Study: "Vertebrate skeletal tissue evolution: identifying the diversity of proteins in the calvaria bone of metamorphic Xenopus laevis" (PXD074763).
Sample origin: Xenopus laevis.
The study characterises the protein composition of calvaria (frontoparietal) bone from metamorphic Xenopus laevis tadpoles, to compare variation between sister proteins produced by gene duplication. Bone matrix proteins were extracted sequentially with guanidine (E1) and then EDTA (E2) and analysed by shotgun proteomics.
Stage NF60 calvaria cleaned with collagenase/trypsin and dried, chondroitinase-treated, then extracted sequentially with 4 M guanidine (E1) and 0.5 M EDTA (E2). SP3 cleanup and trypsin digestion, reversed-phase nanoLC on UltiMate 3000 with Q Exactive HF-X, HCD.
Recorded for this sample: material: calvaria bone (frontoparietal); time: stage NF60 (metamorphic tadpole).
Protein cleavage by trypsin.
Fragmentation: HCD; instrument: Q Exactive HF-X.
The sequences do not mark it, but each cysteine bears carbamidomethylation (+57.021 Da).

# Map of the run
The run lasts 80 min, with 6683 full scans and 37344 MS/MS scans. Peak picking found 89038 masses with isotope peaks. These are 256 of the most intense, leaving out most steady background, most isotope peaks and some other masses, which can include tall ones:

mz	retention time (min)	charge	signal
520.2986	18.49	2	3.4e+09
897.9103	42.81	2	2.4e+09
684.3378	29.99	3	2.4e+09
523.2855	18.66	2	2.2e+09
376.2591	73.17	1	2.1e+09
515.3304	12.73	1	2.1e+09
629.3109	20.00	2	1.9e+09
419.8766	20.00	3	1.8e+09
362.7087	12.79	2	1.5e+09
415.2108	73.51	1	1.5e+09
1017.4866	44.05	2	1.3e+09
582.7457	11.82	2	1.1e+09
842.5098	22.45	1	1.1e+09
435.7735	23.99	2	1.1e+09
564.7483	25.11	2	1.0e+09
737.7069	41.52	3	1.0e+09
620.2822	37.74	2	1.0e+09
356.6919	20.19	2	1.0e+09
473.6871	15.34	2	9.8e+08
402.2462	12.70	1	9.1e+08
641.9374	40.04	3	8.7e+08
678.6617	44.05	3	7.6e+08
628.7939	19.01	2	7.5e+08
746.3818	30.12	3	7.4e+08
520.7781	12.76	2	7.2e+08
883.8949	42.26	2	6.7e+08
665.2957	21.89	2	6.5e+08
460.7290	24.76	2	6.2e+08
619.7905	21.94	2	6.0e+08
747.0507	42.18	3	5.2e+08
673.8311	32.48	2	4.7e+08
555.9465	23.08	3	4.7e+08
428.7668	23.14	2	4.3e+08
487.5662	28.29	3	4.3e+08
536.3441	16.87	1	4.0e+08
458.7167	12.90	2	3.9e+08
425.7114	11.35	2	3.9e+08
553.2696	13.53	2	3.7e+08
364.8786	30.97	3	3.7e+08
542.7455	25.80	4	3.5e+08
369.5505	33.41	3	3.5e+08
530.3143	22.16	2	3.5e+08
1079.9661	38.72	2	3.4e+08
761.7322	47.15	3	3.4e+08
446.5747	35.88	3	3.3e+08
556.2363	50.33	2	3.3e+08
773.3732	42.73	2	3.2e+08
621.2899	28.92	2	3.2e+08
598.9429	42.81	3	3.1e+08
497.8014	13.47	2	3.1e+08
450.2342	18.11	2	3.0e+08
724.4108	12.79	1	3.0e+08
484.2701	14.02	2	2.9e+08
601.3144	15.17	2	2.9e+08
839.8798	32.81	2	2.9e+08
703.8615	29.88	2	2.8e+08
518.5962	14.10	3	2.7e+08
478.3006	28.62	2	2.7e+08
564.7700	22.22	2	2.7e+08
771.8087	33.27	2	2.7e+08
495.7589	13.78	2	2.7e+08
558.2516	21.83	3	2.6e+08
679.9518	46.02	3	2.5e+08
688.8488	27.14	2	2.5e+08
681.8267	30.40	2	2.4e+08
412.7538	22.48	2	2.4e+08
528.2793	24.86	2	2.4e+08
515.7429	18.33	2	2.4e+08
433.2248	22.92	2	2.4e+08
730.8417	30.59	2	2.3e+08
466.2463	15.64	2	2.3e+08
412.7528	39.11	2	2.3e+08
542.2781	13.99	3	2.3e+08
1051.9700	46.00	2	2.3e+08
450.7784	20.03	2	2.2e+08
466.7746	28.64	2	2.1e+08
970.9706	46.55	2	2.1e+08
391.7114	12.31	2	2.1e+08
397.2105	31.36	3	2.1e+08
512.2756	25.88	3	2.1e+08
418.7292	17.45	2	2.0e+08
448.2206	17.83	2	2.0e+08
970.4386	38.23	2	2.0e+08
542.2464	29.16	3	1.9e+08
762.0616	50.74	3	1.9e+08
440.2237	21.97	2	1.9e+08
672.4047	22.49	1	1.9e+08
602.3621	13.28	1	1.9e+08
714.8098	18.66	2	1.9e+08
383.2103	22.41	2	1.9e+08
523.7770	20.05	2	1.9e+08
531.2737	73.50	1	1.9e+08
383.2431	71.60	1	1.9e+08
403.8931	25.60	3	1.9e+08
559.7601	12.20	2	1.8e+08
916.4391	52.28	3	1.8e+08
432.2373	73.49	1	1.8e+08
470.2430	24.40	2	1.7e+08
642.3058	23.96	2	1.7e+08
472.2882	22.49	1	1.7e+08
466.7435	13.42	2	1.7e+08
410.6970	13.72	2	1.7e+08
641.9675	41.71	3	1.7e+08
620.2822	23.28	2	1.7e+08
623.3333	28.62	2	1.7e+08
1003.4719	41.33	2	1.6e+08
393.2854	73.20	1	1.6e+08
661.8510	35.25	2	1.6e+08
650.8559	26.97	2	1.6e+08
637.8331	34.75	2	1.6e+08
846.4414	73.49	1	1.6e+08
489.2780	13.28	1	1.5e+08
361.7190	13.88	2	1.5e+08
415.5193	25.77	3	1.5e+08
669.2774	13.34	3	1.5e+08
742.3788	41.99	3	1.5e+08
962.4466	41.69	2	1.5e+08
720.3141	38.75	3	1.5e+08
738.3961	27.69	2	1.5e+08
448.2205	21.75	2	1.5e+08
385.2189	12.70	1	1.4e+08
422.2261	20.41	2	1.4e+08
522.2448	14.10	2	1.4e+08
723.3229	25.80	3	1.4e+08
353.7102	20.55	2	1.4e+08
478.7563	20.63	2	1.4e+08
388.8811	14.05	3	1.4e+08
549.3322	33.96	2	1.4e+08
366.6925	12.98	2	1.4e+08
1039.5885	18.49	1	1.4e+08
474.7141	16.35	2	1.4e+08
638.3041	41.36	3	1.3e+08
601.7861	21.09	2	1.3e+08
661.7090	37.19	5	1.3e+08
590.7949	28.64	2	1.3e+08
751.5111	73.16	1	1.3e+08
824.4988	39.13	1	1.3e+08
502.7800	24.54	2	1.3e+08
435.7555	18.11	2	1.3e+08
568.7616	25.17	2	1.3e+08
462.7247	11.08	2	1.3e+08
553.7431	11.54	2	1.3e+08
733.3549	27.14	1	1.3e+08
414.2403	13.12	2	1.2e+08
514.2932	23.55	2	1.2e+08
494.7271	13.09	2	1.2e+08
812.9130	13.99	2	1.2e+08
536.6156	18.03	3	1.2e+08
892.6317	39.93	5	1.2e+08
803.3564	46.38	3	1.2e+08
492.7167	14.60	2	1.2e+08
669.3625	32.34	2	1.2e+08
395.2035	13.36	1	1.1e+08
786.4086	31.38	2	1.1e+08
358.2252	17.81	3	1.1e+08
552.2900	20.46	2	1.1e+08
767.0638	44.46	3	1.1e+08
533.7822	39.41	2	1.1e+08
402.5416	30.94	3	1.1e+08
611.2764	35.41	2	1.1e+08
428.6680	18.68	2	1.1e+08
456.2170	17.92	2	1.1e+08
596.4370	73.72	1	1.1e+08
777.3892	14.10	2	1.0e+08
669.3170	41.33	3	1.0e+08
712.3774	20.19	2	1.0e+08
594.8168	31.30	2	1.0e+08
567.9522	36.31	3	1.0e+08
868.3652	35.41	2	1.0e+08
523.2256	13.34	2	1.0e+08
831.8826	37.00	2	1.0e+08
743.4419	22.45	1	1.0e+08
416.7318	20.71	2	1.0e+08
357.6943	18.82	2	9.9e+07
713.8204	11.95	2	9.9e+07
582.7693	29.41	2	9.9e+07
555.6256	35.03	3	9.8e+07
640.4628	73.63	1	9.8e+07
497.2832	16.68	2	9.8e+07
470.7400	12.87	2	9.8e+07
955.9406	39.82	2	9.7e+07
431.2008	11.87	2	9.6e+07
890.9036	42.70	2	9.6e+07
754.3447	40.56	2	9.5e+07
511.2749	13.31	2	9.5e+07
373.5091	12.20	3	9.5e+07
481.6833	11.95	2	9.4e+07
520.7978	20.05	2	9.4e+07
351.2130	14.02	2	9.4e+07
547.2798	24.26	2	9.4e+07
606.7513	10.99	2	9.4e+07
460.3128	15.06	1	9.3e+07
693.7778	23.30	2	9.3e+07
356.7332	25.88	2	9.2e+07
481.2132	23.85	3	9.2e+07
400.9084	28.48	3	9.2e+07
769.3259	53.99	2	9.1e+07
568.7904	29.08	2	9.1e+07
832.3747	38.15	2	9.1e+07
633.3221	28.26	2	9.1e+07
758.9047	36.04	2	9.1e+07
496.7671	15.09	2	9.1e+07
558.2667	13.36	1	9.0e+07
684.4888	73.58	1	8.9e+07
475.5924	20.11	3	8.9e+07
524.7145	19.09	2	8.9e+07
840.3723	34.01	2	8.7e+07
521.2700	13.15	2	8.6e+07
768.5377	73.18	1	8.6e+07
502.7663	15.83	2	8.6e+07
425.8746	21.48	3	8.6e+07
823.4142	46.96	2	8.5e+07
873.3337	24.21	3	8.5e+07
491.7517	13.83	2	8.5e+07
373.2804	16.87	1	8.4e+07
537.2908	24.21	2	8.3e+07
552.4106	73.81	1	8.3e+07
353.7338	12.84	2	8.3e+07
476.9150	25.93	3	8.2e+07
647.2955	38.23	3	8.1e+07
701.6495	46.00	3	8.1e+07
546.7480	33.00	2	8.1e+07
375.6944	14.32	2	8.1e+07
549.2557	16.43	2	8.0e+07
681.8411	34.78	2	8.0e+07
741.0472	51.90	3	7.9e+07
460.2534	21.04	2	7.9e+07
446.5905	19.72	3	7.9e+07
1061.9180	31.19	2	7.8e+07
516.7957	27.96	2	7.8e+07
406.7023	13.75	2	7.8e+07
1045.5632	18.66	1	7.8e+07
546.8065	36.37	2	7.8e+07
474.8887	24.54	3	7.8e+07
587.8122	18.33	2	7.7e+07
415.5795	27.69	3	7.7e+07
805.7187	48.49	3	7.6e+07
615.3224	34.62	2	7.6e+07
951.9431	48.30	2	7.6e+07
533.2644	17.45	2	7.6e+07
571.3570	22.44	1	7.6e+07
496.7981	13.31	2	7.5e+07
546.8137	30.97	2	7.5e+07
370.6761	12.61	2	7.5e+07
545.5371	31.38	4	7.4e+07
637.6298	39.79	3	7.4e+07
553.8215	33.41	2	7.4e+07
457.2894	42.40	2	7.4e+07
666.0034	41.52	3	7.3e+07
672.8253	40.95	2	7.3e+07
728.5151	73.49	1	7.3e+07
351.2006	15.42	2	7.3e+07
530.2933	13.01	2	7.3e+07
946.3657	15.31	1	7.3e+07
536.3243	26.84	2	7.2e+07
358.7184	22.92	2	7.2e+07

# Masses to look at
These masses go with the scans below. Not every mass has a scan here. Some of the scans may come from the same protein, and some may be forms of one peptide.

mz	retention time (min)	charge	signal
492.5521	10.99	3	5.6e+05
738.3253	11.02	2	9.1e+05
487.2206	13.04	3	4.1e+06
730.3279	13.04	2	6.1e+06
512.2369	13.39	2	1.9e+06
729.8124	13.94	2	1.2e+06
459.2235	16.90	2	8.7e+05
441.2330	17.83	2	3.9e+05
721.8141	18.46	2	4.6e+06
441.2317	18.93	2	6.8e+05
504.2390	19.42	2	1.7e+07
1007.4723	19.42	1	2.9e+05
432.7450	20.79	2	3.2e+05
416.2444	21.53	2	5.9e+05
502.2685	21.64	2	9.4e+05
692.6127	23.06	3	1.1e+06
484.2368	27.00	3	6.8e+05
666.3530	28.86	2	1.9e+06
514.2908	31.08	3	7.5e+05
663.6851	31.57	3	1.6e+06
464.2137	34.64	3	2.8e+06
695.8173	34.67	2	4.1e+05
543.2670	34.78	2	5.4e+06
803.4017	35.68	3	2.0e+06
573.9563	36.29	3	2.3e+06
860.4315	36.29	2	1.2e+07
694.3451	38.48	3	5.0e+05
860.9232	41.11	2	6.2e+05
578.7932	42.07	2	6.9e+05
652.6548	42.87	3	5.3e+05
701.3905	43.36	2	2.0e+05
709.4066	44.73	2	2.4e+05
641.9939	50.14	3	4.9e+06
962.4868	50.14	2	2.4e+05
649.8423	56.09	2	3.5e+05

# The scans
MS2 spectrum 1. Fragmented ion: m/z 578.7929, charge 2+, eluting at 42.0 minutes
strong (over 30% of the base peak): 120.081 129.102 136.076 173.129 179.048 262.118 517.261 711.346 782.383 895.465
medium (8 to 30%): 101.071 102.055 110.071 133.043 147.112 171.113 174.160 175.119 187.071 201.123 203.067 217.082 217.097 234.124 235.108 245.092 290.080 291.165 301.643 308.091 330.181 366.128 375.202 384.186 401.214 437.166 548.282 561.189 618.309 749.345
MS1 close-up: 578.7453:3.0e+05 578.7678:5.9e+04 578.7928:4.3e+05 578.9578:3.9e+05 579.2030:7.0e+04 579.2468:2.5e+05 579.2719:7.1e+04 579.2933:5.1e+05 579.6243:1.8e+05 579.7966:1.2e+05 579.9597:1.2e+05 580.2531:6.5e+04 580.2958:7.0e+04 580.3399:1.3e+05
Interpretation: FNIAYFPER (99%)
From: Uncharacterized protein (XELAEV_18034495mg, A0A974CDZ4)
Annotation:
mz,ion
102.055,immonium E
120.081,immonium F
136.076,immonium Y
175.119,y1+
234.124,a2+
235.108,internal AY
245.092,b2-NH3+
262.118,b2+
375.202,b3+
384.186,y3-NH3+
401.214,y3+
548.282,y4+
711.346,y5+
782.383,y6+
895.465,y7+

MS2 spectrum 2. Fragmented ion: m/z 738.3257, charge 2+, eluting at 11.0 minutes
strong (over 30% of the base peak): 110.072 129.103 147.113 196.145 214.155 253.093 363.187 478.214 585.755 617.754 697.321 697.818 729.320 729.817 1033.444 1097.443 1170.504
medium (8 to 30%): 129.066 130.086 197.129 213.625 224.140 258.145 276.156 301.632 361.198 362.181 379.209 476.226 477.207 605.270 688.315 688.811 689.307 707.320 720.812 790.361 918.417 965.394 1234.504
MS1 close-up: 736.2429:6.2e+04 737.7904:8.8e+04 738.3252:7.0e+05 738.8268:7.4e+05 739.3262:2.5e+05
Interpretation: QIHDQM[Oxidation]TQDSEK (99%)
From: Apolipoprotein A-IV (apoa4.S, Q6P7H6)
Annotation:
mz,ion
110.072,immonium H
129.103,y1-H2O+
130.086,y1-NH3+
147.113,y1+
214.155,a2+
224.140,b2-H2O+
253.093,internal HD
258.145,y2-H2O+
276.156,y2+
361.198,b3-H2O+
362.181,b3-NH3+
363.187,y3+
379.209,b3+
476.226,b4-H2O+
477.207,b4-NH3+
478.214,y4+
585.755,y10-CH4SO++
605.270,b5-NH3+
617.754,y10++
689.307,y6-H2O+
707.320,y6+
729.320,precursor-H2O++
729.817,precursor-NH3++
790.361,y7-CH4SO+
918.417,y8-CH4SO+
965.394,y8-NH3+
1033.444,y9-CH4SO+
1097.443,y9+
1170.504,y10-CH4SO+
1234.504,y10+

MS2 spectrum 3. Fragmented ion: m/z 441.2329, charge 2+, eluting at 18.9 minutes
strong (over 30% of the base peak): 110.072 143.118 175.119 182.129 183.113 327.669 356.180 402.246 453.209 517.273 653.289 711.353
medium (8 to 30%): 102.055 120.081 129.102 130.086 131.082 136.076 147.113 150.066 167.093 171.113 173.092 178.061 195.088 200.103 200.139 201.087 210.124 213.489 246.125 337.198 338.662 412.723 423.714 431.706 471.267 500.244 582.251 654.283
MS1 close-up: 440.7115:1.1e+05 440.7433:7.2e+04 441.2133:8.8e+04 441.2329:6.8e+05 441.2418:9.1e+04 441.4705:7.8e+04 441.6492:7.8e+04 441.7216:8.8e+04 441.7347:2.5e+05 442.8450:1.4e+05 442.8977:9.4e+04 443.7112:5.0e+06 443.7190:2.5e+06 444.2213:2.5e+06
Interpretation: QVHDVQR (75%)
From: Transcription intermediary factor 1-beta isoform X1 (trim28.S, A0A1L8FGJ0), if the peptide is right
Annotation:
mz,ion
110.072,immonium H
175.119,y1+
200.139,a2+
210.124,b2-H2O+
327.669,y5++
337.198,a3+
402.246,y3+
500.244,y4-NH3+
517.273,y4+

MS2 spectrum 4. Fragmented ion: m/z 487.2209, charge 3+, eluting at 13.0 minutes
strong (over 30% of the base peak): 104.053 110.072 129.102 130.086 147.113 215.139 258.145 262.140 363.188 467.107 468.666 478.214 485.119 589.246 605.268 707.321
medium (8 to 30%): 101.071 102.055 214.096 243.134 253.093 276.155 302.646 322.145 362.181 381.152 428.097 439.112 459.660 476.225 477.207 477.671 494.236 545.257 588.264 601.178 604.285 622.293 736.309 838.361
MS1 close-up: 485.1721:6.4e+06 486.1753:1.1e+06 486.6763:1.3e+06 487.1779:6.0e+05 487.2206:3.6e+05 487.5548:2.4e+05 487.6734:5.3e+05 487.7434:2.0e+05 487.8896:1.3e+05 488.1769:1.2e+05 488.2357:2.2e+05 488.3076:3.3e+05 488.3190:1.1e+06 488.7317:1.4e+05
Relative to scan 2, the neutral mass is about 16.00 Da lighter. Recurring here: that scan's y1+, y2+, y3+, y4+ and y6+.
Interpretation: QIHDQMTQDSEK (99%)
From: Apolipoprotein A-IV (apoa4.S, Q6P7H6)
Annotation:
mz,ion
101.071,a1+
102.055,immonium E
104.053,immonium M
110.072,immonium H
129.102,y1-H2O+
130.086,y1-NH3+
147.113,y1+
253.093,internal HD
258.145,y2-H2O+
276.155,y2+
302.646,b5-H2O++
362.181,b3-NH3+
363.188,y3+
381.152,internal HDQ
476.225,b4-H2O+
477.207,b4-NH3+
478.214,y4+
494.236,b4+
588.264,y5-H2O+
589.246,y5-NH3+
604.285,b5-H2O+
605.268,b5-NH3+
622.293,b5+
707.321,y6+
736.309,b6-NH3+
838.361,y7+

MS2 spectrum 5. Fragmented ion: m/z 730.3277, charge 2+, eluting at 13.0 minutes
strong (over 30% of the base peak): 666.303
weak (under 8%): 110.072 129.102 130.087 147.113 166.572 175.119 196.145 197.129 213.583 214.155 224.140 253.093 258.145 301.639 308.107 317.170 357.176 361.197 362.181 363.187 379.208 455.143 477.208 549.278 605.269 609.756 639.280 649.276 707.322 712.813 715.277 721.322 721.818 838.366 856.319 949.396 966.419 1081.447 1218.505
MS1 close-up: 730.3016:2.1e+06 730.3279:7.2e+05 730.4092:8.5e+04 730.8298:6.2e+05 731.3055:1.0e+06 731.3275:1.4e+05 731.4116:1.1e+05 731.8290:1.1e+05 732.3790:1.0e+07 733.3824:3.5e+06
Same neutral mass as scan 4, in a different charge state and at about the same time. Recurring here: scan 4's y1+, y3+, y6+ and y7+.
Interpretation: QIHDQMTQDSEK (99%)
From: Apolipoprotein A-IV (apoa4.S, Q6P7H6)
Annotation:
mz,ion
110.072,immonium H
129.102,y1-H2O+
130.087,y1-NH3+
147.113,y1+
214.155,a2+
224.140,b2-H2O+
253.093,internal HD
258.145,y2-H2O+
361.197,b3-H2O+
362.181,b3-NH3+
363.187,y3+
379.208,b3+
477.208,b4-NH3+
605.269,b5-NH3+
609.756,y10++
666.303,y11++
707.322,y6+
721.322,precursor-H2O++
721.818,precursor-NH3++
838.366,y7+
949.396,y8-NH3+
966.419,y8+
1081.447,y9+
1218.505,y10+

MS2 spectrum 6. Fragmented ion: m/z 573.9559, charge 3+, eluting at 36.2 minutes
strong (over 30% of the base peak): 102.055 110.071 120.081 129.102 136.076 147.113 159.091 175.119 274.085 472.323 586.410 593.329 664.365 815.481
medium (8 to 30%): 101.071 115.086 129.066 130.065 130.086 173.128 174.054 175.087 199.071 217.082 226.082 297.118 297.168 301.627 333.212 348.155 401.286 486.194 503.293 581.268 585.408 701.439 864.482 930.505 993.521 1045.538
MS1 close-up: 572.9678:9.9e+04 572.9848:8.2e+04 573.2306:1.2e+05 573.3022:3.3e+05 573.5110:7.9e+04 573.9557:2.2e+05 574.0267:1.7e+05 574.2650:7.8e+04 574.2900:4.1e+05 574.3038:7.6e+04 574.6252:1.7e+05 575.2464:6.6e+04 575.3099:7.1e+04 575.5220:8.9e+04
Interpretation: ENAGNLQESLAPYSVK (90%)
From: Apolipoprotein A-IV (apoa4.S, Q6P7H6)
Annotation:
mz,ion
101.071,immonium Q
102.055,a1+
129.102,y1-H2O+
130.086,y1-NH3+
136.076,immonium Y
147.113,y1+
226.082,b2-H2O+
297.118,b3-H2O+
297.168,y5++
333.212,y3+
348.155,internal PYS
486.194,b5+
581.268,b6-H2O+
593.329,y5+
664.365,y6+
864.482,y8+
993.521,y9+

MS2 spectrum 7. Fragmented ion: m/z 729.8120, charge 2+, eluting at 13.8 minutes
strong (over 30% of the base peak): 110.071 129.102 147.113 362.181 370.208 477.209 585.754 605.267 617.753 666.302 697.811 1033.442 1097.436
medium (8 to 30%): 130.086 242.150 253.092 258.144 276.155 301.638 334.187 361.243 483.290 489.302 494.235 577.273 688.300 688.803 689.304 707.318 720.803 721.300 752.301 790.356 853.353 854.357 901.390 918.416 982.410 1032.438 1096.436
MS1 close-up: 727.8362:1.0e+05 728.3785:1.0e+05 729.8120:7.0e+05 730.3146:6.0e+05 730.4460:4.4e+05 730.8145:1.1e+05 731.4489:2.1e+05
Against scan 2, the neutral mass is about 17.03 Da lighter. Recurring here: scan 2's y1+, y2+, y6+, y9+ and y10++. Shifted by that mass: scan 2's b3+ to 362.181.
Interpretation: [Gln->pyro-Glu]-QIHDQM[Oxidation]TQDSEK (99%)
From: Apolipoprotein A-IV (apoa4.S, Q6P7H6)
Annotation:
mz,ion
110.071,immonium H
129.102,y1-H2O+
130.086,y1-NH3+
147.113,y1+
253.092,internal HD
258.144,y2-H2O+
276.155,y2+
334.187,a3+
362.181,b3+
477.209,b4+
494.235,internal IHDQ
577.273,a5+
585.754,y10-CH4SO++
605.267,b5+
617.753,y10++
688.300,b6-CH4SO+
689.304,y6-H2O+
697.811,precursor-CH4SO++
707.318,y6+
720.803,precursor-H2O++
721.300,precursor-NH3++
752.301,b6+
790.356,y7-CH4SO+
853.353,b7+
854.357,y7+
918.416,y8-CH4SO+
982.410,y8+
1032.438,b9-CH4SO+
1033.442,y9-CH4SO+
1096.436,b9+
1097.436,y9+

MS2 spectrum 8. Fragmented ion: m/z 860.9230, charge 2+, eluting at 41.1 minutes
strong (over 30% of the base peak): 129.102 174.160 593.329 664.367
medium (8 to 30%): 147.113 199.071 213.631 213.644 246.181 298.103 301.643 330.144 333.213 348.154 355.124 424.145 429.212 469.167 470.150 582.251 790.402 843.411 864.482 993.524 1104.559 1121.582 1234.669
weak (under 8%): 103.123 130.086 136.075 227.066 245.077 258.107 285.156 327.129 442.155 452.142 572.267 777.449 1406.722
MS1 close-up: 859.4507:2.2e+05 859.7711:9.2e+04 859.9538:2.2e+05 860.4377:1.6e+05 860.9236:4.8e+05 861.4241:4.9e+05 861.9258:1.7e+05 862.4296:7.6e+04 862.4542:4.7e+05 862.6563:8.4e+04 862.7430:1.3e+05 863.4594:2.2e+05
Compared with scan 6, the neutral mass is about 0.99 Da heavier. The peaks in common include scan 6's y1+, y3+, y5+, y6+, y8+ and y9+.
Interpretation: EN[Deamidated]AGNLQESLAPYSVK (98%)
From: Apolipoprotein A-IV (apoa4.S, Q6P7H6)
Annotation:
mz,ion
129.102,y1-H2O+
130.086,y1-NH3+
136.075,immonium Y
147.113,y1+
227.066,b2-H2O+
245.077,b2+
246.181,y2+
258.107,internal QE
285.156,internal GNL
298.103,b3-H2O+
330.144,internal PYS-H2O
333.213,y3+
348.154,internal PYS
355.124,b4-H2O+
469.167,b5-H2O+
470.150,b5-NH3+
582.251,b6-H2O+
593.329,y5+
664.367,y6+
777.449,y7+
864.482,y8+
993.524,y9+
1104.559,y10-NH3+
1121.582,y10+
1234.669,y11+

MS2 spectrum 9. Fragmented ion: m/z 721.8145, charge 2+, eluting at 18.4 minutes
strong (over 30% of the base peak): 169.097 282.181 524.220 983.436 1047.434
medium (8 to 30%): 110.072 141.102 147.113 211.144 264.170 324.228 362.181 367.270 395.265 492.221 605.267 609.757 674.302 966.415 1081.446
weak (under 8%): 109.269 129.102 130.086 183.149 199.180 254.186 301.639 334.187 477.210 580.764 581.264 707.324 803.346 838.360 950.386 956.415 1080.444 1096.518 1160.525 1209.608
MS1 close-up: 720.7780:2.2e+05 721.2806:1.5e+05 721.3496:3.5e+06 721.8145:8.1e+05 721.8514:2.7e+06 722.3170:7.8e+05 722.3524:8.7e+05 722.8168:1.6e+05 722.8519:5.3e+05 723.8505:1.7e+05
Relative to scan 7, the neutral mass is about 16.00 Da lighter. Shared peaks include that scan's b3+, b4+, b5+, y1+ and y6+. Moved by the same mass, divided by the ion's charge: that scan's b9+ to 1080.444, y7+ to 838.360, y8+ to 966.415, y9+ to 1081.446, y10++ to 609.757.
Interpretation: [Gln->pyro-Glu]-QIHDQMTQDSEK (90%)
From: Apolipoprotein A-IV (apoa4.S, Q6P7H6)
Annotation:
mz,ion
110.072,immonium H
129.102,y1-H2O+
130.086,y1-NH3+
147.113,y1+
334.187,a3+
362.181,b3+
477.210,b4+
605.267,b5+
609.757,y10++
707.324,y6+
838.360,y7+
966.415,y8+
1080.444,b9+
1081.446,y9+
Apparently also in the isolation window: APLIPM[Oxidation]EHCTTR (2+, m/z 721.35): b2+ 169.097, b3+ 282.181, b4+ 395.265, y5+ 674.302, y6+ 803.346, y7+ 950.386, y8+ 1047.434, y9+ 1160.525

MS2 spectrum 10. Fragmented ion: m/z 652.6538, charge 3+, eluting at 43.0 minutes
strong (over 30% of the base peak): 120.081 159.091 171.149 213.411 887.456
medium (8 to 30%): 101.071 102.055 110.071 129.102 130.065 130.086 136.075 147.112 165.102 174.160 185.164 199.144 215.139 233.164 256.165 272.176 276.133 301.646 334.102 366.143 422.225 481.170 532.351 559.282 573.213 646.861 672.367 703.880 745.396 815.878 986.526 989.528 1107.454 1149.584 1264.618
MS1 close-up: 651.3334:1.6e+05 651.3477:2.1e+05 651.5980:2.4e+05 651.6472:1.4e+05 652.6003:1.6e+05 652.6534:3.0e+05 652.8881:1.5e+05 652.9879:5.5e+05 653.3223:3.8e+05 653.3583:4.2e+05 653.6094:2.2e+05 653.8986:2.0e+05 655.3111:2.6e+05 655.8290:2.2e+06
Interpretation: VVGAFW[Dioxidation]DYVSQLHSSTK (85%)
From: Apolipoprotein A-IV (apoa4.S, Q6P7H6)
Annotation:
mz,ion
101.071,immonium Q
110.071,immonium H
120.081,immonium F
129.102,y1-H2O+
130.086,y1-NH3+
136.075,immonium Y
147.112,y1+
159.091,immonium W
171.149,a2+
199.144,b2+
256.165,b3+
276.133,internal GAF
334.102,internal W[Dioxidation]D
366.143,internal FW[Dioxidation]
422.225,y4+
481.170,internal FW[Dioxidation]D
559.282,y5+
672.367,y6+
887.456,y8+
986.526,y9+
1149.584,y10+
1264.618,y11+

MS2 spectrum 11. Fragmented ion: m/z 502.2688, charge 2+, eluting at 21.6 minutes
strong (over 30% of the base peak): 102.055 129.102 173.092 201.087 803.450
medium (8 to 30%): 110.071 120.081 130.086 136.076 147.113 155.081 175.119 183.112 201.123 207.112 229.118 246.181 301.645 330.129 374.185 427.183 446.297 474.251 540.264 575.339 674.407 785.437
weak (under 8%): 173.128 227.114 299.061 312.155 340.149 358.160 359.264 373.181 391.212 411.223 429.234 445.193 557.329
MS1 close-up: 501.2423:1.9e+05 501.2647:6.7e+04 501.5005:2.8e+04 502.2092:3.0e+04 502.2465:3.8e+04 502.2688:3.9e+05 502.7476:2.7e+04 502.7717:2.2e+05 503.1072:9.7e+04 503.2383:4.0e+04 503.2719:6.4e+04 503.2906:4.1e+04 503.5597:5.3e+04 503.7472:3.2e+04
Interpretation: AEEVESIVK (99%)
From: inorganic diphosphatase (XELAEV_18034852mg, A0A974CEN2)
Annotation:
mz,ion
102.055,immonium E
129.102,y1-H2O+
130.086,y1-NH3+
147.113,y1+
173.092,a2+
173.128,internal SI-CO
183.112,internal SI-H2O
201.087,b2+
201.123,internal SI
229.118,internal EV
246.181,y2+
330.129,b3+
340.149,internal EEV-H2O
358.160,internal EEV
359.264,y3+
429.234,internal VESI
445.193,internal EVES
446.297,y4+
557.329,y5-H2O+
575.339,y5+
674.407,y6+
785.437,y7-H2O+
803.450,y7+

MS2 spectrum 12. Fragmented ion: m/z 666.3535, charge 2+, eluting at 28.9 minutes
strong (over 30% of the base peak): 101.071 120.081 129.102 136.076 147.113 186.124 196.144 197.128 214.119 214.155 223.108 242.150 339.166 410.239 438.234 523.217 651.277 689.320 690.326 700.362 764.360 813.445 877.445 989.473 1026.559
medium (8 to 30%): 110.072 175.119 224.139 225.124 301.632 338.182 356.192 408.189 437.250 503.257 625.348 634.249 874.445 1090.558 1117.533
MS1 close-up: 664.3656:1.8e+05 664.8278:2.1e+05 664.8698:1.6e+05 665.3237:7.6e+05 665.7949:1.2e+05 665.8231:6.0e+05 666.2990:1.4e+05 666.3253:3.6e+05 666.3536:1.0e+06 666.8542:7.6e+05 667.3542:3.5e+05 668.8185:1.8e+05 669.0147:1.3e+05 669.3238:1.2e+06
Interpretation: QLNVLIQDNM[Oxidation]K (99%)
From: Apolipoprotein A-IV (apoa4.S, Q6P7H6)
Annotation:
mz,ion
101.071,a1+
129.102,y1-H2O+
147.113,y1+
186.124,internal NV-CO
214.119,internal NV
214.155,a2+
224.139,b2-H2O+
225.124,b2-NH3+
242.150,b2+
338.182,b3-H2O+
339.166,b3-NH3+
356.192,b3+
408.189,y3+
437.250,b4-H2O+
438.234,b4-NH3+
523.217,y4+
634.249,y5-NH3+
651.277,y5+
700.362,y6-CH4SO+
764.360,y6+
813.445,y7-CH4SO+
877.445,y7+
1026.559,y9-CH4SO+
1090.558,y9+

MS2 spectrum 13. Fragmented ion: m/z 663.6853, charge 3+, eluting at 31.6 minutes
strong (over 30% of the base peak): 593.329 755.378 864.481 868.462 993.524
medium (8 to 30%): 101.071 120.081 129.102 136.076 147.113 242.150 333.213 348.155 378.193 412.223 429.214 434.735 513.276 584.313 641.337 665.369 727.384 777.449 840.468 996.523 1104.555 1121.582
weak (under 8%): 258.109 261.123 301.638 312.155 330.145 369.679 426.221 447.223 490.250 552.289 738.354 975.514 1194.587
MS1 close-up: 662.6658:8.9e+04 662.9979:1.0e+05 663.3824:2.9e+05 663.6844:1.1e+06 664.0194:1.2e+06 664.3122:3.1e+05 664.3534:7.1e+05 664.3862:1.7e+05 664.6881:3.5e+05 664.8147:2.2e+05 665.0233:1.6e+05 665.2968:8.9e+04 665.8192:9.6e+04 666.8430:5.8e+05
Against scan 6, the neutral mass is about 269.19 Da heavier. Shared peaks include scan 6's y1+, y3+, y5+, y8+ and y9+. Moved by the same mass: scan 6's b5+ to 755.378 (b7+ here).
Interpretation: IRENAGNLQESLAPYSVK (99%)
From: Apolipoprotein A-IV (apoa4.S, Q6P7H6)
Annotation:
mz,ion
101.071,immonium Q
129.102,y1-H2O+
136.076,immonium Y
147.113,y1+
242.150,internal LQ
258.109,internal QE
261.123,internal PY
330.145,internal PYS-H2O
333.213,y3+
348.155,internal PYS
369.679,b7-NH3++
378.193,b7++
426.221,b8-NH3++
434.735,b8++
447.223,internal PYSV
490.250,b9-NH3++
513.276,b4+
552.289,y10-H2O++
584.313,b5+
593.329,y5+
641.337,b6+
727.384,a7+
738.354,b7-NH3+
755.378,b7+
777.449,y7+
840.468,a8+
864.481,y8+
868.462,b8+
975.514,y9-H2O+
993.524,y9+
996.523,b9+
1104.555,y10-NH3+
1121.582,y10+
1194.587,b11-H2O+

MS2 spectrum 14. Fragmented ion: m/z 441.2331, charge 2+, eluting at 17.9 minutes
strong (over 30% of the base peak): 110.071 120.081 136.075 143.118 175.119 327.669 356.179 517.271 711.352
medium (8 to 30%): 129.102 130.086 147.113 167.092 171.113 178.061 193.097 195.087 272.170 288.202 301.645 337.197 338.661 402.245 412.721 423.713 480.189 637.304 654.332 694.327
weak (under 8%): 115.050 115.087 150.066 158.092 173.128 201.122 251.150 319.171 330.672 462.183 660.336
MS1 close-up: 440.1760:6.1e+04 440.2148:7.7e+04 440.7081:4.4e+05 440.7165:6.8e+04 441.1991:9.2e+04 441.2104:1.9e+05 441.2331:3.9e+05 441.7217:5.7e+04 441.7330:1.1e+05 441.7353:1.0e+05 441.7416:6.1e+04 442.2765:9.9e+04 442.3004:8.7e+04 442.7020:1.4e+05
Interpretation: QVHDVQR (95%)
From: Transcription intermediary factor 1-beta isoform X1 (trim28.S, A0A1L8FGJ0)
Annotation:
mz,ion
110.071,immonium H
158.092,y1-NH3+
175.119,y1+
327.669,y5++
337.197,a3+
402.245,y3+
517.271,y4+
637.304,y5-NH3+
654.332,y5+

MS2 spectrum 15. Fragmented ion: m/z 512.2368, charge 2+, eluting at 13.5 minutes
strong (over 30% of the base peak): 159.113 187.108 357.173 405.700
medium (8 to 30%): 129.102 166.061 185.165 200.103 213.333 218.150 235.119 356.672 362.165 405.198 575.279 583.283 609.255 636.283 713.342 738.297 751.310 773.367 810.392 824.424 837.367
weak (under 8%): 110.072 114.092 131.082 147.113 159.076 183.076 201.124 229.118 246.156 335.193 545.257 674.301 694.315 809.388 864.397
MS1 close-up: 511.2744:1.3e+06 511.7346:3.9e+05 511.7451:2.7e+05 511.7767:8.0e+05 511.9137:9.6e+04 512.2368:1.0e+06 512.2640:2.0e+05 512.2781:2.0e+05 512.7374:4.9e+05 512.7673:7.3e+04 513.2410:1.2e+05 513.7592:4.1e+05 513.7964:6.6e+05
Interpretation: SVVEEM[Oxidation]DAK (99%)
From: Apolipoprotein A-IV (apoa4.S, Q6P7H6)
Annotation:
mz,ion
129.102,y1-H2O+
147.113,y1+
159.113,a2+
187.108,b2+
201.124,y2-NH3+
218.150,y2+
545.257,y5-CH4SO+
609.255,y5+
674.301,y6-CH4SO+
738.297,y6+
773.367,y7-CH4SO+
837.367,y7+

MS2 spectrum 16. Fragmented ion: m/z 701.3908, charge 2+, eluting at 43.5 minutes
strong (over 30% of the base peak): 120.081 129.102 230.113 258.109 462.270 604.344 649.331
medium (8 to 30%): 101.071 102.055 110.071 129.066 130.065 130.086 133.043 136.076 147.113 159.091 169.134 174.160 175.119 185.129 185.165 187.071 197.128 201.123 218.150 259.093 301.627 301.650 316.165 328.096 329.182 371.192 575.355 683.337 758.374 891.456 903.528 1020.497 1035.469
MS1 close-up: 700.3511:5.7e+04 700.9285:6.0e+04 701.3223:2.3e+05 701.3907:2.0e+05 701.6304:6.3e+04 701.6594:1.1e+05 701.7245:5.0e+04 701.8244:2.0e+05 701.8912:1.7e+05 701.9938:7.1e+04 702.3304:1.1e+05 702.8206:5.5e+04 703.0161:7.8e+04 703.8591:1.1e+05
Interpretation: AGELQSQLIPFAK (99%)
From: Apolipoprotein A-IV (apoa4.S, Q6P7H6)
Annotation:
mz,ion
101.071,a2+
102.055,immonium E
120.081,immonium F
129.066,b2+
129.102,y1-H2O+
130.086,y1-NH3+
147.113,y1+
187.071,internal GE
201.123,y2-NH3+
218.150,y2+
230.113,a3+
258.109,b3+
316.165,internal PFA
329.182,internal LQS
371.192,b4+
462.270,y4+
575.355,y5+
903.528,y8+

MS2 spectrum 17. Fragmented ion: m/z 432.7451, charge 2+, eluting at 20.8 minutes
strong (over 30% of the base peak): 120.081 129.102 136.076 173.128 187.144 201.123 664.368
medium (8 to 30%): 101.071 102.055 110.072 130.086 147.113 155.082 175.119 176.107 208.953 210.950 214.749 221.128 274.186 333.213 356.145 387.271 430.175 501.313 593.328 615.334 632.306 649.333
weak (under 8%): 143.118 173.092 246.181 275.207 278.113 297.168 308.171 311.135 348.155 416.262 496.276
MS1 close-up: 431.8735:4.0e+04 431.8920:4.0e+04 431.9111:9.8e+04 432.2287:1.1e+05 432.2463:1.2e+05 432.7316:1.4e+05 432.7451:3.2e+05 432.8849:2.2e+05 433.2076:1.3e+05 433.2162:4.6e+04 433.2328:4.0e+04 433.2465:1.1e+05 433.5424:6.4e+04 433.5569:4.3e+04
Compared with scan 6, the neutral mass is about 855.37 Da lighter. Shared peaks include scan 6's y1+, y3+, y5+, y5++ and y6+.
Interpretation: SLAPYSVK (99%)
From: Apolipoprotein A-IV (apoa4.S, Q6P7H6)
Annotation:
mz,ion
129.102,y1-H2O+
130.086,y1-NH3+
136.076,immonium Y
147.113,y1+
173.128,a2+
201.123,b2+
246.181,y2+
297.168,y5++
333.213,y3+
348.155,internal PYS
496.276,y4+
593.328,y5+
664.368,y6+

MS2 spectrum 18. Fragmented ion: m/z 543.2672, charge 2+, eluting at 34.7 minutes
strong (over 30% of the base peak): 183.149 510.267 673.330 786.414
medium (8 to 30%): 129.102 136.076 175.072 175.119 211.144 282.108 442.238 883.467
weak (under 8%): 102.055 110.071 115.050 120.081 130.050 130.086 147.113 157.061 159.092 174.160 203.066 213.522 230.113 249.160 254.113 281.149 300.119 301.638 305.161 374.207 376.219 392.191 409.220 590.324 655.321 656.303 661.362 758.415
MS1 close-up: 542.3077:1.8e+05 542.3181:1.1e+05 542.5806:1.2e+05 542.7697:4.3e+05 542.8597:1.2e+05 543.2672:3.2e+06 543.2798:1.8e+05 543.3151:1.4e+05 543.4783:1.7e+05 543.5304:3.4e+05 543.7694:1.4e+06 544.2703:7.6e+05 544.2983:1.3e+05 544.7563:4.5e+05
Interpretation: DSPLYTSFR (99%)
From: Uncharacterized protein (XELAEV_18037763mg, A0A974CCQ5)
Annotation:
mz,ion
120.081,immonium F
136.076,immonium Y
175.072,a2+
175.119,y1+
183.149,internal PL-CO
203.066,b2+
211.144,internal PL
282.108,b3-H2O+
300.119,b3+
305.161,y2-NH3+
374.207,internal PLY
392.191,y3-NH3+
409.220,y3+
442.238,y7++
510.267,y4+
655.321,y5-H2O+
656.303,y5-NH3+
673.330,y5+
786.414,y6+
883.467,y7+

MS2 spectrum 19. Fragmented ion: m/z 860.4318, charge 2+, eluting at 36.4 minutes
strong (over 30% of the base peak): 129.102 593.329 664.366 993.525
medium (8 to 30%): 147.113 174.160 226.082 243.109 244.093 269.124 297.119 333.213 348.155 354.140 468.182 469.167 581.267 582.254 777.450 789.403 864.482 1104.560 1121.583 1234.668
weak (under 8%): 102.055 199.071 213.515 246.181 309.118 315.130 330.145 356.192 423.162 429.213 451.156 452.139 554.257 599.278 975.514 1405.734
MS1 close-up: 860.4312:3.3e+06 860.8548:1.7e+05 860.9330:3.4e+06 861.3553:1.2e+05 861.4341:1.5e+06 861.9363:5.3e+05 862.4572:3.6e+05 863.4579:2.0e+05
Same neutral mass as scan 6, in a different charge state and at about the same time. The peaks in common include that scan's y1+, y3+, y5+, y6+, y8+ and y9+.
Interpretation: ENAGNLQESLAPYSVK (99%)
From: Apolipoprotein A-IV (apoa4.S, Q6P7H6)
Annotation:
mz,ion
102.055,a1+
129.102,y1-H2O+
147.113,y1+
226.082,b2-H2O+
243.109,internal NAG
244.093,b2+
246.181,y2+
297.119,b3-H2O+
315.130,b3+
330.145,internal PYS-H2O
333.213,y3+
348.155,internal PYS
354.140,b4-H2O+
356.192,internal NLQ
468.182,b5-H2O+
469.167,b5-NH3+
581.267,b6-H2O+
582.254,b6-NH3+
593.329,y5+
599.278,b6+
664.366,y6+
777.450,y7+
864.482,y8+
975.514,y9-H2O+
993.525,y9+
1104.560,y10-NH3+
1121.583,y10+
1234.668,y11+
1405.734,y13+

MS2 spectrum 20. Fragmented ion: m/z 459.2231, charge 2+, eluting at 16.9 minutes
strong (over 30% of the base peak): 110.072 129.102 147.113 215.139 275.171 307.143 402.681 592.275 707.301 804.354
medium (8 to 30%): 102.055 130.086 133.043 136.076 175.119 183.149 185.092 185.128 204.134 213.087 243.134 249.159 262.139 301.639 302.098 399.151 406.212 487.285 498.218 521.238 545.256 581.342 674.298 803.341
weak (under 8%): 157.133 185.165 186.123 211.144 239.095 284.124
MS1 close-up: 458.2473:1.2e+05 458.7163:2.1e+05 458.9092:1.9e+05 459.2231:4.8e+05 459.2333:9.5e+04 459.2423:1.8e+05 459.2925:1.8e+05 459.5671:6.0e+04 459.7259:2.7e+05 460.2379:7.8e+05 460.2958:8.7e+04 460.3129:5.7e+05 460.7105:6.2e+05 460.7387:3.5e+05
Interpretation: IPDADVCK (99%)
From: Selenoprotein P L homeolog precursor (selenop1.L, A0A8J0QGR3)
Annotation:
mz,ion
129.102,y1-H2O+
130.086,y1-NH3+
133.043,immonium C(cam)
147.113,y1+
183.149,a2+
185.092,internal PD-CO
211.144,b2+
213.087,internal PD
284.124,internal PDA
302.098,internal DAD
307.143,y2+
399.151,internal PDAD
402.681,y7++
406.212,y3+
498.218,internal PDADV
521.238,y4+
592.275,y5+
707.301,y6+
804.354,y7+

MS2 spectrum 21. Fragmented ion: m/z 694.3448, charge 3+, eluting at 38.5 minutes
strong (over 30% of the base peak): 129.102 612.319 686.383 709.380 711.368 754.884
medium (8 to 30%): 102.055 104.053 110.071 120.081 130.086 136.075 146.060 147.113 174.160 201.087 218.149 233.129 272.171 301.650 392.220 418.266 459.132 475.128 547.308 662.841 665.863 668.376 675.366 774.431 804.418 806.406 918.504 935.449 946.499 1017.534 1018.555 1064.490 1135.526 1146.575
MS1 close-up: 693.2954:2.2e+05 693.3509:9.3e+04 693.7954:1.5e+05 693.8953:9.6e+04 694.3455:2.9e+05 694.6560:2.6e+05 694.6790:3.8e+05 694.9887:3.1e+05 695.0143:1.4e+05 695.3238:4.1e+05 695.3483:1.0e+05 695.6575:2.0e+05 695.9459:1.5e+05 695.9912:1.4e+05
Interpretation: LRESLSPYAEEMQESLAK (99%)
From: Apolipoprotein A-IV (apoa4.S, Q6P7H6)
Annotation:
mz,ion
102.055,immonium E
104.053,immonium M
129.102,y1-H2O+
130.086,y1-NH3+
136.075,immonium Y
147.113,y1+
201.087,internal AE
218.149,y2+
392.220,b7++
418.266,y4+
547.308,y5+
668.376,b6-H2O+
675.366,y6+
686.383,b6+
806.406,y7+
918.504,a8+
935.449,y8+
946.499,b8+
1017.534,b9+
1064.490,y9+
1135.526,y10+
1146.575,b10+

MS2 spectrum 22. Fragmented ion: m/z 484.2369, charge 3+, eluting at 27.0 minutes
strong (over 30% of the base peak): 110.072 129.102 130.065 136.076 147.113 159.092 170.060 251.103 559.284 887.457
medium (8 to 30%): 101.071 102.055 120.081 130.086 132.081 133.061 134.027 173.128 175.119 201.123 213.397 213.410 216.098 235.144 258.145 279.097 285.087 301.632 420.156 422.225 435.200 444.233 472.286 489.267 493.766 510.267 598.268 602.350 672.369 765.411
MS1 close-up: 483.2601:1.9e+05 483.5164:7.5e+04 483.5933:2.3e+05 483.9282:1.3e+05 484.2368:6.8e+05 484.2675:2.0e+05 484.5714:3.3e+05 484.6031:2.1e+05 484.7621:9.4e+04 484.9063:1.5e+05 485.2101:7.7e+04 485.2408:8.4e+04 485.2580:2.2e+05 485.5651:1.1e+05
Relative to scan 10, this peptide measures about 505.25 Da lighter. Shared peaks include that scan's y1+, y4+, y5+, y6+ and y8+.
Interpretation: WDYVSQLHSSTK (99%)
From: Apolipoprotein A-IV (apoa4.S, Q6P7H6)
Annotation:
mz,ion
101.071,immonium Q
110.072,immonium H
129.102,y1-H2O+
130.086,y1-NH3+
136.076,immonium Y
147.113,y1+
159.092,immonium W
216.098,internal SQ
251.103,internal DY-CO
279.097,internal DY
422.225,y4+
444.233,y8++
493.766,y9++
559.284,y5+
672.369,y6+
887.457,y8+

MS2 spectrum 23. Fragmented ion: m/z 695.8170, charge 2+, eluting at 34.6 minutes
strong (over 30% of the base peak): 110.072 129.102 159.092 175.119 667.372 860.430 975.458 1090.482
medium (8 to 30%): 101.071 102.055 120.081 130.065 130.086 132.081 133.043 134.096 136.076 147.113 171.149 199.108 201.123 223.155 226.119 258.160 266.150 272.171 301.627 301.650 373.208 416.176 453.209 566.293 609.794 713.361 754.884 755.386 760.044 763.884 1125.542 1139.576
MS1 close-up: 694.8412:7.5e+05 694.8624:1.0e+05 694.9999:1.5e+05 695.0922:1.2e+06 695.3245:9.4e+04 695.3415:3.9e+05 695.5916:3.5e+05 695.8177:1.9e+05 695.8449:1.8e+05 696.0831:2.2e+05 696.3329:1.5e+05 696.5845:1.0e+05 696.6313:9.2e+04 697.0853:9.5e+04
Interpretation: GDKDDFFIYDR (99%)
From: Selenoprotein P L homeolog precursor (selenop1.L, A0A8J0QGR3)
Annotation:
mz,ion
120.081,immonium F
136.076,immonium Y
175.119,y1+
416.176,b4+
453.209,y3+
566.293,y4+
609.794,y9++
713.361,y5+
860.430,y6+
975.458,y7+
1090.482,y8+

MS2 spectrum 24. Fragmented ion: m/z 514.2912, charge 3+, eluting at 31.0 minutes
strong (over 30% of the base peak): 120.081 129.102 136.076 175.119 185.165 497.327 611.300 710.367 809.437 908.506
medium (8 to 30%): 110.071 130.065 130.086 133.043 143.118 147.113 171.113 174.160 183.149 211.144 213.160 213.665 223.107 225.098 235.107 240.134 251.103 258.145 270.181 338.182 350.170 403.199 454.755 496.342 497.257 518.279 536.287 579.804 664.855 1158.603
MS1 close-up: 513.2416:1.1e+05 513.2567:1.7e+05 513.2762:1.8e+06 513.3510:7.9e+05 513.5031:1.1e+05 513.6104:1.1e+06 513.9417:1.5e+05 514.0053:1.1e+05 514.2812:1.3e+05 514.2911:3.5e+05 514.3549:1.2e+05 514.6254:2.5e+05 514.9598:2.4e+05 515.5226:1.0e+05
Interpretation: LVGISYVVVNHQGR (99%)
From: Selenoprotein P L homeolog precursor (selenop1.L, A0A8J0QGR3)
Annotation:
mz,ion
110.071,immonium H
136.076,immonium Y
143.118,internal GI-CO
171.113,internal GI
175.119,y1+
185.165,a2+
213.160,b2+
223.107,internal SY-CO
240.134,internal GIS-H2O
251.103,internal SY
258.145,internal GIS
270.181,b3+
350.170,internal SYV
454.755,y8++
497.257,y4+
536.287,y9++
579.804,y10++
611.300,y5+
664.855,y12++
710.367,y6+
809.437,y7+
908.506,y8+
1158.603,y10+

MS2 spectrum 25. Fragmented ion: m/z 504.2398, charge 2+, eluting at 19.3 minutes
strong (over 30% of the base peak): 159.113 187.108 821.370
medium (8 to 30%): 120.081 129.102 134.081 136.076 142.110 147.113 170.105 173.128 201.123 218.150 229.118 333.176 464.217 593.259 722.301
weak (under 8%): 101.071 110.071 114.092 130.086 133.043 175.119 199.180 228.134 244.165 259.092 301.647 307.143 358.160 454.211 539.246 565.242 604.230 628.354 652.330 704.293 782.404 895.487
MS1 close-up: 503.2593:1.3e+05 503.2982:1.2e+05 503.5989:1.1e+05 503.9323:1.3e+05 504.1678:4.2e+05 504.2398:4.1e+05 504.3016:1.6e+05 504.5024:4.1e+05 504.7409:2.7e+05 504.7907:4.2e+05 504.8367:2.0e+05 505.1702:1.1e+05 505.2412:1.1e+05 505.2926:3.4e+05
Compared with scan 15, this peptide measures about 15.99 Da lighter. Recurring here: scan 15's b2+, y1+ and y2+. Shifted by that mass: that scan's y5+ to 593.259, y6+ to 722.301, y7+ to 821.370.
Interpretation: SVVEEMDAK (99%)
From: Apolipoprotein A-IV (apoa4.S, Q6P7H6)
Annotation:
mz,ion
129.102,y1-H2O+
130.086,y1-NH3+
147.113,y1+
159.113,a2+
187.108,b2+
201.123,y2-NH3+
218.150,y2+
229.118,internal VE
259.092,internal EE
333.176,y3+
358.160,internal VEE
464.217,y4+
593.259,y5+
704.293,y6-H2O+
722.301,y6+
821.370,y7+

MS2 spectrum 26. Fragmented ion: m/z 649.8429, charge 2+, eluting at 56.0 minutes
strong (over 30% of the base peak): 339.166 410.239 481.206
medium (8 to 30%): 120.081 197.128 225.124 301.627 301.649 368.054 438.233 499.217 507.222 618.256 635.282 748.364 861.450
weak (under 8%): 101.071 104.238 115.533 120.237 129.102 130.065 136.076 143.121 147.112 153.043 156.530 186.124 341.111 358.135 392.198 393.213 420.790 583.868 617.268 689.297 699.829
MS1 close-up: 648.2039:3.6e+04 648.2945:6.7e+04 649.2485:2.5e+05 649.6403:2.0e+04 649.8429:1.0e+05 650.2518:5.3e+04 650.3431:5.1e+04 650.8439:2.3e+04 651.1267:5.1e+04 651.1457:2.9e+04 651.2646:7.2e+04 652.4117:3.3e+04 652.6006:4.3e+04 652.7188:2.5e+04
Interpretation: [Gln->pyro-Glu]-QLNVLIQDNMK (99%)
From: Apolipoprotein A-IV (apoa4.S, Q6P7H6)
Annotation:
mz,ion
101.071,immonium Q
129.102,y1-H2O+
147.112,y1+
197.128,a2+
225.124,b2+
339.166,b3+
358.135,internal QDN
392.198,y3+
410.239,a4+
438.233,b4+
507.222,y4+
617.268,y5-H2O+
618.256,y5-NH3+
635.282,y5+
748.364,y6+
861.450,y7+

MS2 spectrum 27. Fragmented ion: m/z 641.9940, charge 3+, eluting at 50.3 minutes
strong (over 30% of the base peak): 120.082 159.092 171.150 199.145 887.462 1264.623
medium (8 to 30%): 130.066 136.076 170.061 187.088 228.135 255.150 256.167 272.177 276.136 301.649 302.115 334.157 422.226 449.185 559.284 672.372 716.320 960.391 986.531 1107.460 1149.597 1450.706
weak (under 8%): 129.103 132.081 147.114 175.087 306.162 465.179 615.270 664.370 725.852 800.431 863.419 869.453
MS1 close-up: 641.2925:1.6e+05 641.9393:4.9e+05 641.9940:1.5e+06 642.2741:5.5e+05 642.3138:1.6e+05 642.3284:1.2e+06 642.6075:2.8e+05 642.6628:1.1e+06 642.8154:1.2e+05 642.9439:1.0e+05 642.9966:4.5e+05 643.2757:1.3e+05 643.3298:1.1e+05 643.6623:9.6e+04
Relative to scan 10, this peptide measures about 31.98 Da lighter. The peaks in common include that scan's y1+, y4+, y5+, y6+, y8+, y9+, y10+ and y11+.
Interpretation: VVGAFWDYVSQLHSSTK (99%)
From: Apolipoprotein A-IV (apoa4.S, Q6P7H6)
Annotation:
mz,ion
120.082,immonium F
129.103,y1-H2O+
136.076,immonium Y
147.114,y1+
171.150,a2+
199.145,b2+
228.135,internal VGA
256.167,b3+
276.136,internal GAF
302.115,internal WD
306.162,internal FW-CO
334.157,internal FW
422.226,y4+
449.185,internal FWD
465.179,internal WDY
559.284,y5+
672.372,y6+
725.852,y12++
800.431,y7+
863.419,y15++
869.453,y8-H2O+
887.462,y8+
986.531,y9+
1149.597,y10+
1264.623,y11+
1450.706,y12+

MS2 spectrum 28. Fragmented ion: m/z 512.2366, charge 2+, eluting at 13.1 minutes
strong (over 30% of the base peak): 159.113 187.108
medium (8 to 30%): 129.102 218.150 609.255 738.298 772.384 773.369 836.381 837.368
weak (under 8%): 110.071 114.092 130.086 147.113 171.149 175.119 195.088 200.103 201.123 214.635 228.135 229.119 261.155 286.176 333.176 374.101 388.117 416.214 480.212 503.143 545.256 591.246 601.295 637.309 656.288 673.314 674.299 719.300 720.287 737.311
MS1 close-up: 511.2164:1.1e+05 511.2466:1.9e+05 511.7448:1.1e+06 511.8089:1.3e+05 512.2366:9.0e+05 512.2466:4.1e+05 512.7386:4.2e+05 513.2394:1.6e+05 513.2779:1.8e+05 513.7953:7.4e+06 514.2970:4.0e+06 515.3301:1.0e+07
The same precursor as scan 15 and at about the same time. Shared peaks include scan 15's b2+, y1+, y2+, y5+, y6+ and y7+.
Interpretation: SVVEEM[Oxidation]DAK (99%)
From: Apolipoprotein A-IV (apoa4.S, Q6P7H6)
Annotation:
mz,ion
129.102,y1-H2O+
130.086,y1-NH3+
147.113,y1+
159.113,a2+
187.108,b2+
201.123,y2-NH3+
218.150,y2+
229.119,internal VE
286.176,b3+
333.176,y3+
416.214,y4-CH4SO+
480.212,y4+
545.256,y5-CH4SO+
591.246,y5-H2O+
609.255,y5+
674.299,y6-CH4SO+
720.287,y6-H2O+
738.298,y6+
773.369,y7-CH4SO+
837.368,y7+

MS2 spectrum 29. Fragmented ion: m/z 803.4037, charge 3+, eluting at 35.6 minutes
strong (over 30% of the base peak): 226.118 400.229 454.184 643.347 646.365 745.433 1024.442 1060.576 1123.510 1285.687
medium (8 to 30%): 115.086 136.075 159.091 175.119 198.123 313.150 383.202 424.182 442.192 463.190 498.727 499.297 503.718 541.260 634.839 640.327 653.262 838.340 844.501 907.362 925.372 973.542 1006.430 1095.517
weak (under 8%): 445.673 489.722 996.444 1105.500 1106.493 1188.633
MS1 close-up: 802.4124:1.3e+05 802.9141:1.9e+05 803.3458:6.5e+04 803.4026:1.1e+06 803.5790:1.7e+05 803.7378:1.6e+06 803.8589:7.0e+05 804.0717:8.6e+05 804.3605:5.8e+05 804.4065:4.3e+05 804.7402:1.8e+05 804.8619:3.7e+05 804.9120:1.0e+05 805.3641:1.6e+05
Interpretation: AGSHN[Deamidated]GQGQSVVPQSEVVFVPQR (85%)
From: Selenoprotein P L homeolog precursor (selenop1.L, A0A8J0QGR3)
Annotation:
mz,ion
175.119,y1+
198.123,internal PQ-CO
226.118,internal PQ
313.150,internal PQS
383.202,y3-NH3+
400.229,y3+
442.192,internal PQSE
454.184,b10-H2O++
463.190,b10++
499.297,y4+
503.718,b11-H2O++
541.260,internal PQSEV
634.839,y11-NH3++
640.327,internal PQSEVV
643.347,y11++
646.365,y5+
653.262,b7+
745.433,y6+
838.340,b9+
844.501,y7+
907.362,b10-H2O+
925.372,b10+
973.542,y8+
996.444,a11+
1006.430,b11-H2O+
1024.442,b11+
1060.576,y9+
1095.517,a12+
1105.500,b12-H2O+
1106.493,b12-NH3+
1123.510,b12+
1188.633,y10+
1285.687,y11+

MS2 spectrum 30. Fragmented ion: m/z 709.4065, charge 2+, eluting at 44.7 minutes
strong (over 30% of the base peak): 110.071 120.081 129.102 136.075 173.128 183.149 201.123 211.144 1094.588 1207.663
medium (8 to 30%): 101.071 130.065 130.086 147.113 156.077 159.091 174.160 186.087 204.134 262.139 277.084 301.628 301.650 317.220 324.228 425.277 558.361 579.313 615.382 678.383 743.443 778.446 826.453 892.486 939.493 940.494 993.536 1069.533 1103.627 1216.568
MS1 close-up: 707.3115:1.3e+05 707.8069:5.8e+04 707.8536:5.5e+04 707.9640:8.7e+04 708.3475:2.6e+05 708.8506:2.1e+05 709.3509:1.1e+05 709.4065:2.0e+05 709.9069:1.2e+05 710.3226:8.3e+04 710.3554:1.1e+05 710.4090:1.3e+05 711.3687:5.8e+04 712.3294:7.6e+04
Interpretation: PLLTTNYGQLLGK (99%)
From: Carboxylic ester hydrolase (Q52L41)
Annotation:
mz,ion
101.071,immonium Q
129.102,y1-H2O+
130.086,y1-NH3+
136.075,immonium Y
147.113,y1+
183.149,a2+
186.087,internal GQ
204.134,y2+
211.144,b2+
317.220,y3+
324.228,b3+
425.277,b4+
558.361,y5+
615.382,y6+
778.446,y7+
892.486,y8+
993.536,y9+
1094.588,y10+
1207.663,y11+

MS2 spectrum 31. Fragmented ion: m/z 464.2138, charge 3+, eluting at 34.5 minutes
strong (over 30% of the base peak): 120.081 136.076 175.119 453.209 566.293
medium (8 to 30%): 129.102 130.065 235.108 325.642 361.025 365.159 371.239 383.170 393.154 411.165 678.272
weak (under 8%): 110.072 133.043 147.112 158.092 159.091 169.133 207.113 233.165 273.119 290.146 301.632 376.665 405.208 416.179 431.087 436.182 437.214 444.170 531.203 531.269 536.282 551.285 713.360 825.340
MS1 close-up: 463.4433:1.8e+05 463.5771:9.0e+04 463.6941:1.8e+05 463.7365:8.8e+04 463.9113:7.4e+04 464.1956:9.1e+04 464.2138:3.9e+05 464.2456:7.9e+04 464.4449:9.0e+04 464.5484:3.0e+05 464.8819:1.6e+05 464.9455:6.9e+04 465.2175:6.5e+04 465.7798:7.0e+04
Same neutral mass as scan 23, in a different charge state and at about the same time. The peaks in common include scan 23's b4+, y1+, y3+, y4+ and y5+.
Interpretation: GDKDDFFIYDR (99%)
From: Selenoprotein P L homeolog precursor (selenop1.L, A0A8J0QGR3)
Annotation:
mz,ion
120.081,immonium F
136.076,immonium Y
158.092,y1-NH3+
175.119,y1+
273.119,y2-NH3+
290.146,y2+
416.179,b4+
436.182,y3-NH3+
453.209,y3+
531.203,b5+
566.293,y4+
678.272,b6+
713.360,y5+
825.340,b7+

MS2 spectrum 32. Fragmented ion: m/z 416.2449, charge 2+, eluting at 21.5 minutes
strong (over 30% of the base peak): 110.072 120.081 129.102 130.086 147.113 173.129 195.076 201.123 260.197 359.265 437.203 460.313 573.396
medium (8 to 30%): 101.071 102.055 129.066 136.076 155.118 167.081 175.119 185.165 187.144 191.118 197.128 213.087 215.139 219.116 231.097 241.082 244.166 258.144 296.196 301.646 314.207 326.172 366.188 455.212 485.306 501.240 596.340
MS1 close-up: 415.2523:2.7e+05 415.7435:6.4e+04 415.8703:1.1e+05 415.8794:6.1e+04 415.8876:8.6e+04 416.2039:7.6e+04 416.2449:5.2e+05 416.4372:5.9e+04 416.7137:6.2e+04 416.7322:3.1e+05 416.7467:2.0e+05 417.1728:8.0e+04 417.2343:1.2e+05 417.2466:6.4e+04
Interpretation: EEITVIK (85%); EELLSLK (5%)
Another sequence also explains some of the peaks.
From: Collagen alpha-1(XXVIII) chain (XELAEV_18047157mg, A0A974BUM0)
Annotation under the best match:
mz,ion
102.055,a1+
129.102,y1-H2O+
130.086,y1-NH3+
147.113,y1+
173.129,internal TV-CO
187.144,internal IT-CO
197.128,internal IT-H2O
201.123,internal TV
215.139,internal IT
231.097,a2+
241.082,b2-H2O+
260.197,y2+
296.196,internal ITV-H2O
314.207,internal ITV
359.265,y3+
455.212,b4-H2O+
460.313,y4+
573.396,y5+

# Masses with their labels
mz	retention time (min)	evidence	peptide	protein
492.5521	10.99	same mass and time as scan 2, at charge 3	QIHDQM[Oxidation]TQDSEK	apoa4.S
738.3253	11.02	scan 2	QIHDQM[Oxidation]TQDSEK	apoa4.S
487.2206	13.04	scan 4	QIHDQMTQDSEK	apoa4.S
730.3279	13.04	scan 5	QIHDQMTQDSEK	apoa4.S
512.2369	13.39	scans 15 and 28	SVVEEM[Oxidation]DAK	apoa4.S
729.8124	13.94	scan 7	[Gln->pyro-Glu]-QIHDQM[Oxidation]TQDSEK	apoa4.S
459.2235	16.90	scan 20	IPDADVCK	selenop1.L
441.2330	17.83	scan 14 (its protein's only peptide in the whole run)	QVHDVQR	trim28.S (rests on one peptide)
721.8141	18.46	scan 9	[Gln->pyro-Glu]-QIHDQMTQDSEK	apoa4.S
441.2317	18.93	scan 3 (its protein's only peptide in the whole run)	QVHDVQR (uncertain)	trim28.S, if the peptide is right (rests on one peptide)
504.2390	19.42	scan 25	SVVEEMDAK	apoa4.S
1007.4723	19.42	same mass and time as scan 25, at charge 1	SVVEEMDAK	apoa4.S
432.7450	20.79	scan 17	SLAPYSVK	apoa4.S
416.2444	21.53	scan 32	EEITVIK	Collagen alpha-1(XXVIII) chain (A0A974BUM0)
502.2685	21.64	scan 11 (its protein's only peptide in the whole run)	AEEVESIVK	inorganic diphosphatase (A0A974CEN2) (rests on one peptide)
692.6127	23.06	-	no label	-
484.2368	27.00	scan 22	WDYVSQLHSSTK	apoa4.S
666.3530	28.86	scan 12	QLNVLIQDNM[Oxidation]K	apoa4.S
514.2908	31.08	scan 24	LVGISYVVVNHQGR	selenop1.L
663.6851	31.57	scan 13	IRENAGNLQESLAPYSVK	apoa4.S
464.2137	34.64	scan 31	GDKDDFFIYDR	selenop1.L
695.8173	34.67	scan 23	GDKDDFFIYDR	selenop1.L
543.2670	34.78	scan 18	DSPLYTSFR	Uncharacterized protein (A0A974CCQ5)
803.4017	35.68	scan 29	AGSHN[Deamidated]GQGQSVVPQSEVVFVPQR	selenop1.L
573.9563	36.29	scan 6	ENAGNLQESLAPYSVK	apoa4.S
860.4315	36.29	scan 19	ENAGNLQESLAPYSVK	apoa4.S
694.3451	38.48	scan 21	LRESLSPYAEEMQESLAK	apoa4.S
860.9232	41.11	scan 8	EN[Deamidated]AGNLQESLAPYSVK	apoa4.S
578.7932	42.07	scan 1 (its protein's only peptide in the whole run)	FNIAYFPER	Uncharacterized protein (A0A974CDZ4) (rests on one peptide)
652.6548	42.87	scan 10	VVGAFW[Dioxidation]DYVSQLHSSTK	apoa4.S
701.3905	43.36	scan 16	AGELQSQLIPFAK	apoa4.S
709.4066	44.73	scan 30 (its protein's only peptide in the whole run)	PLLTTNYGQLLGK	Carboxylic ester hydrolase (Q52L41) (rests on one peptide)
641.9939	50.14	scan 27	VVGAFWDYVSQLHSSTK	apoa4.S
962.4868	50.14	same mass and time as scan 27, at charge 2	VVGAFWDYVSQLHSSTK	apoa4.S
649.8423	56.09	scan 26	[Gln->pyro-Glu]-QLNVLIQDNMK	apoa4.S

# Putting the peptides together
- Scans 2, 4, 5, 6, 7, 8, 9, 10, 12, 13, 15, 16, 17, 19, 21, 22, 25, 26, 27 and 28: 10 peptides of Apolipoprotein A-IV (apoa4.S, Q6P7H6). These scans cover residues 27-43, 57-67, 73-97, 159-185 and 219-236 of its 367 residues.
- Scans 20, 23, 24, 29 and 31: 4 peptides of Selenoprotein P L homeolog precursor (selenop1.L, A0A8J0QGR3). These scans cover residues 81-94, 129-139, 179-186 and 246-268 of its 395 residues.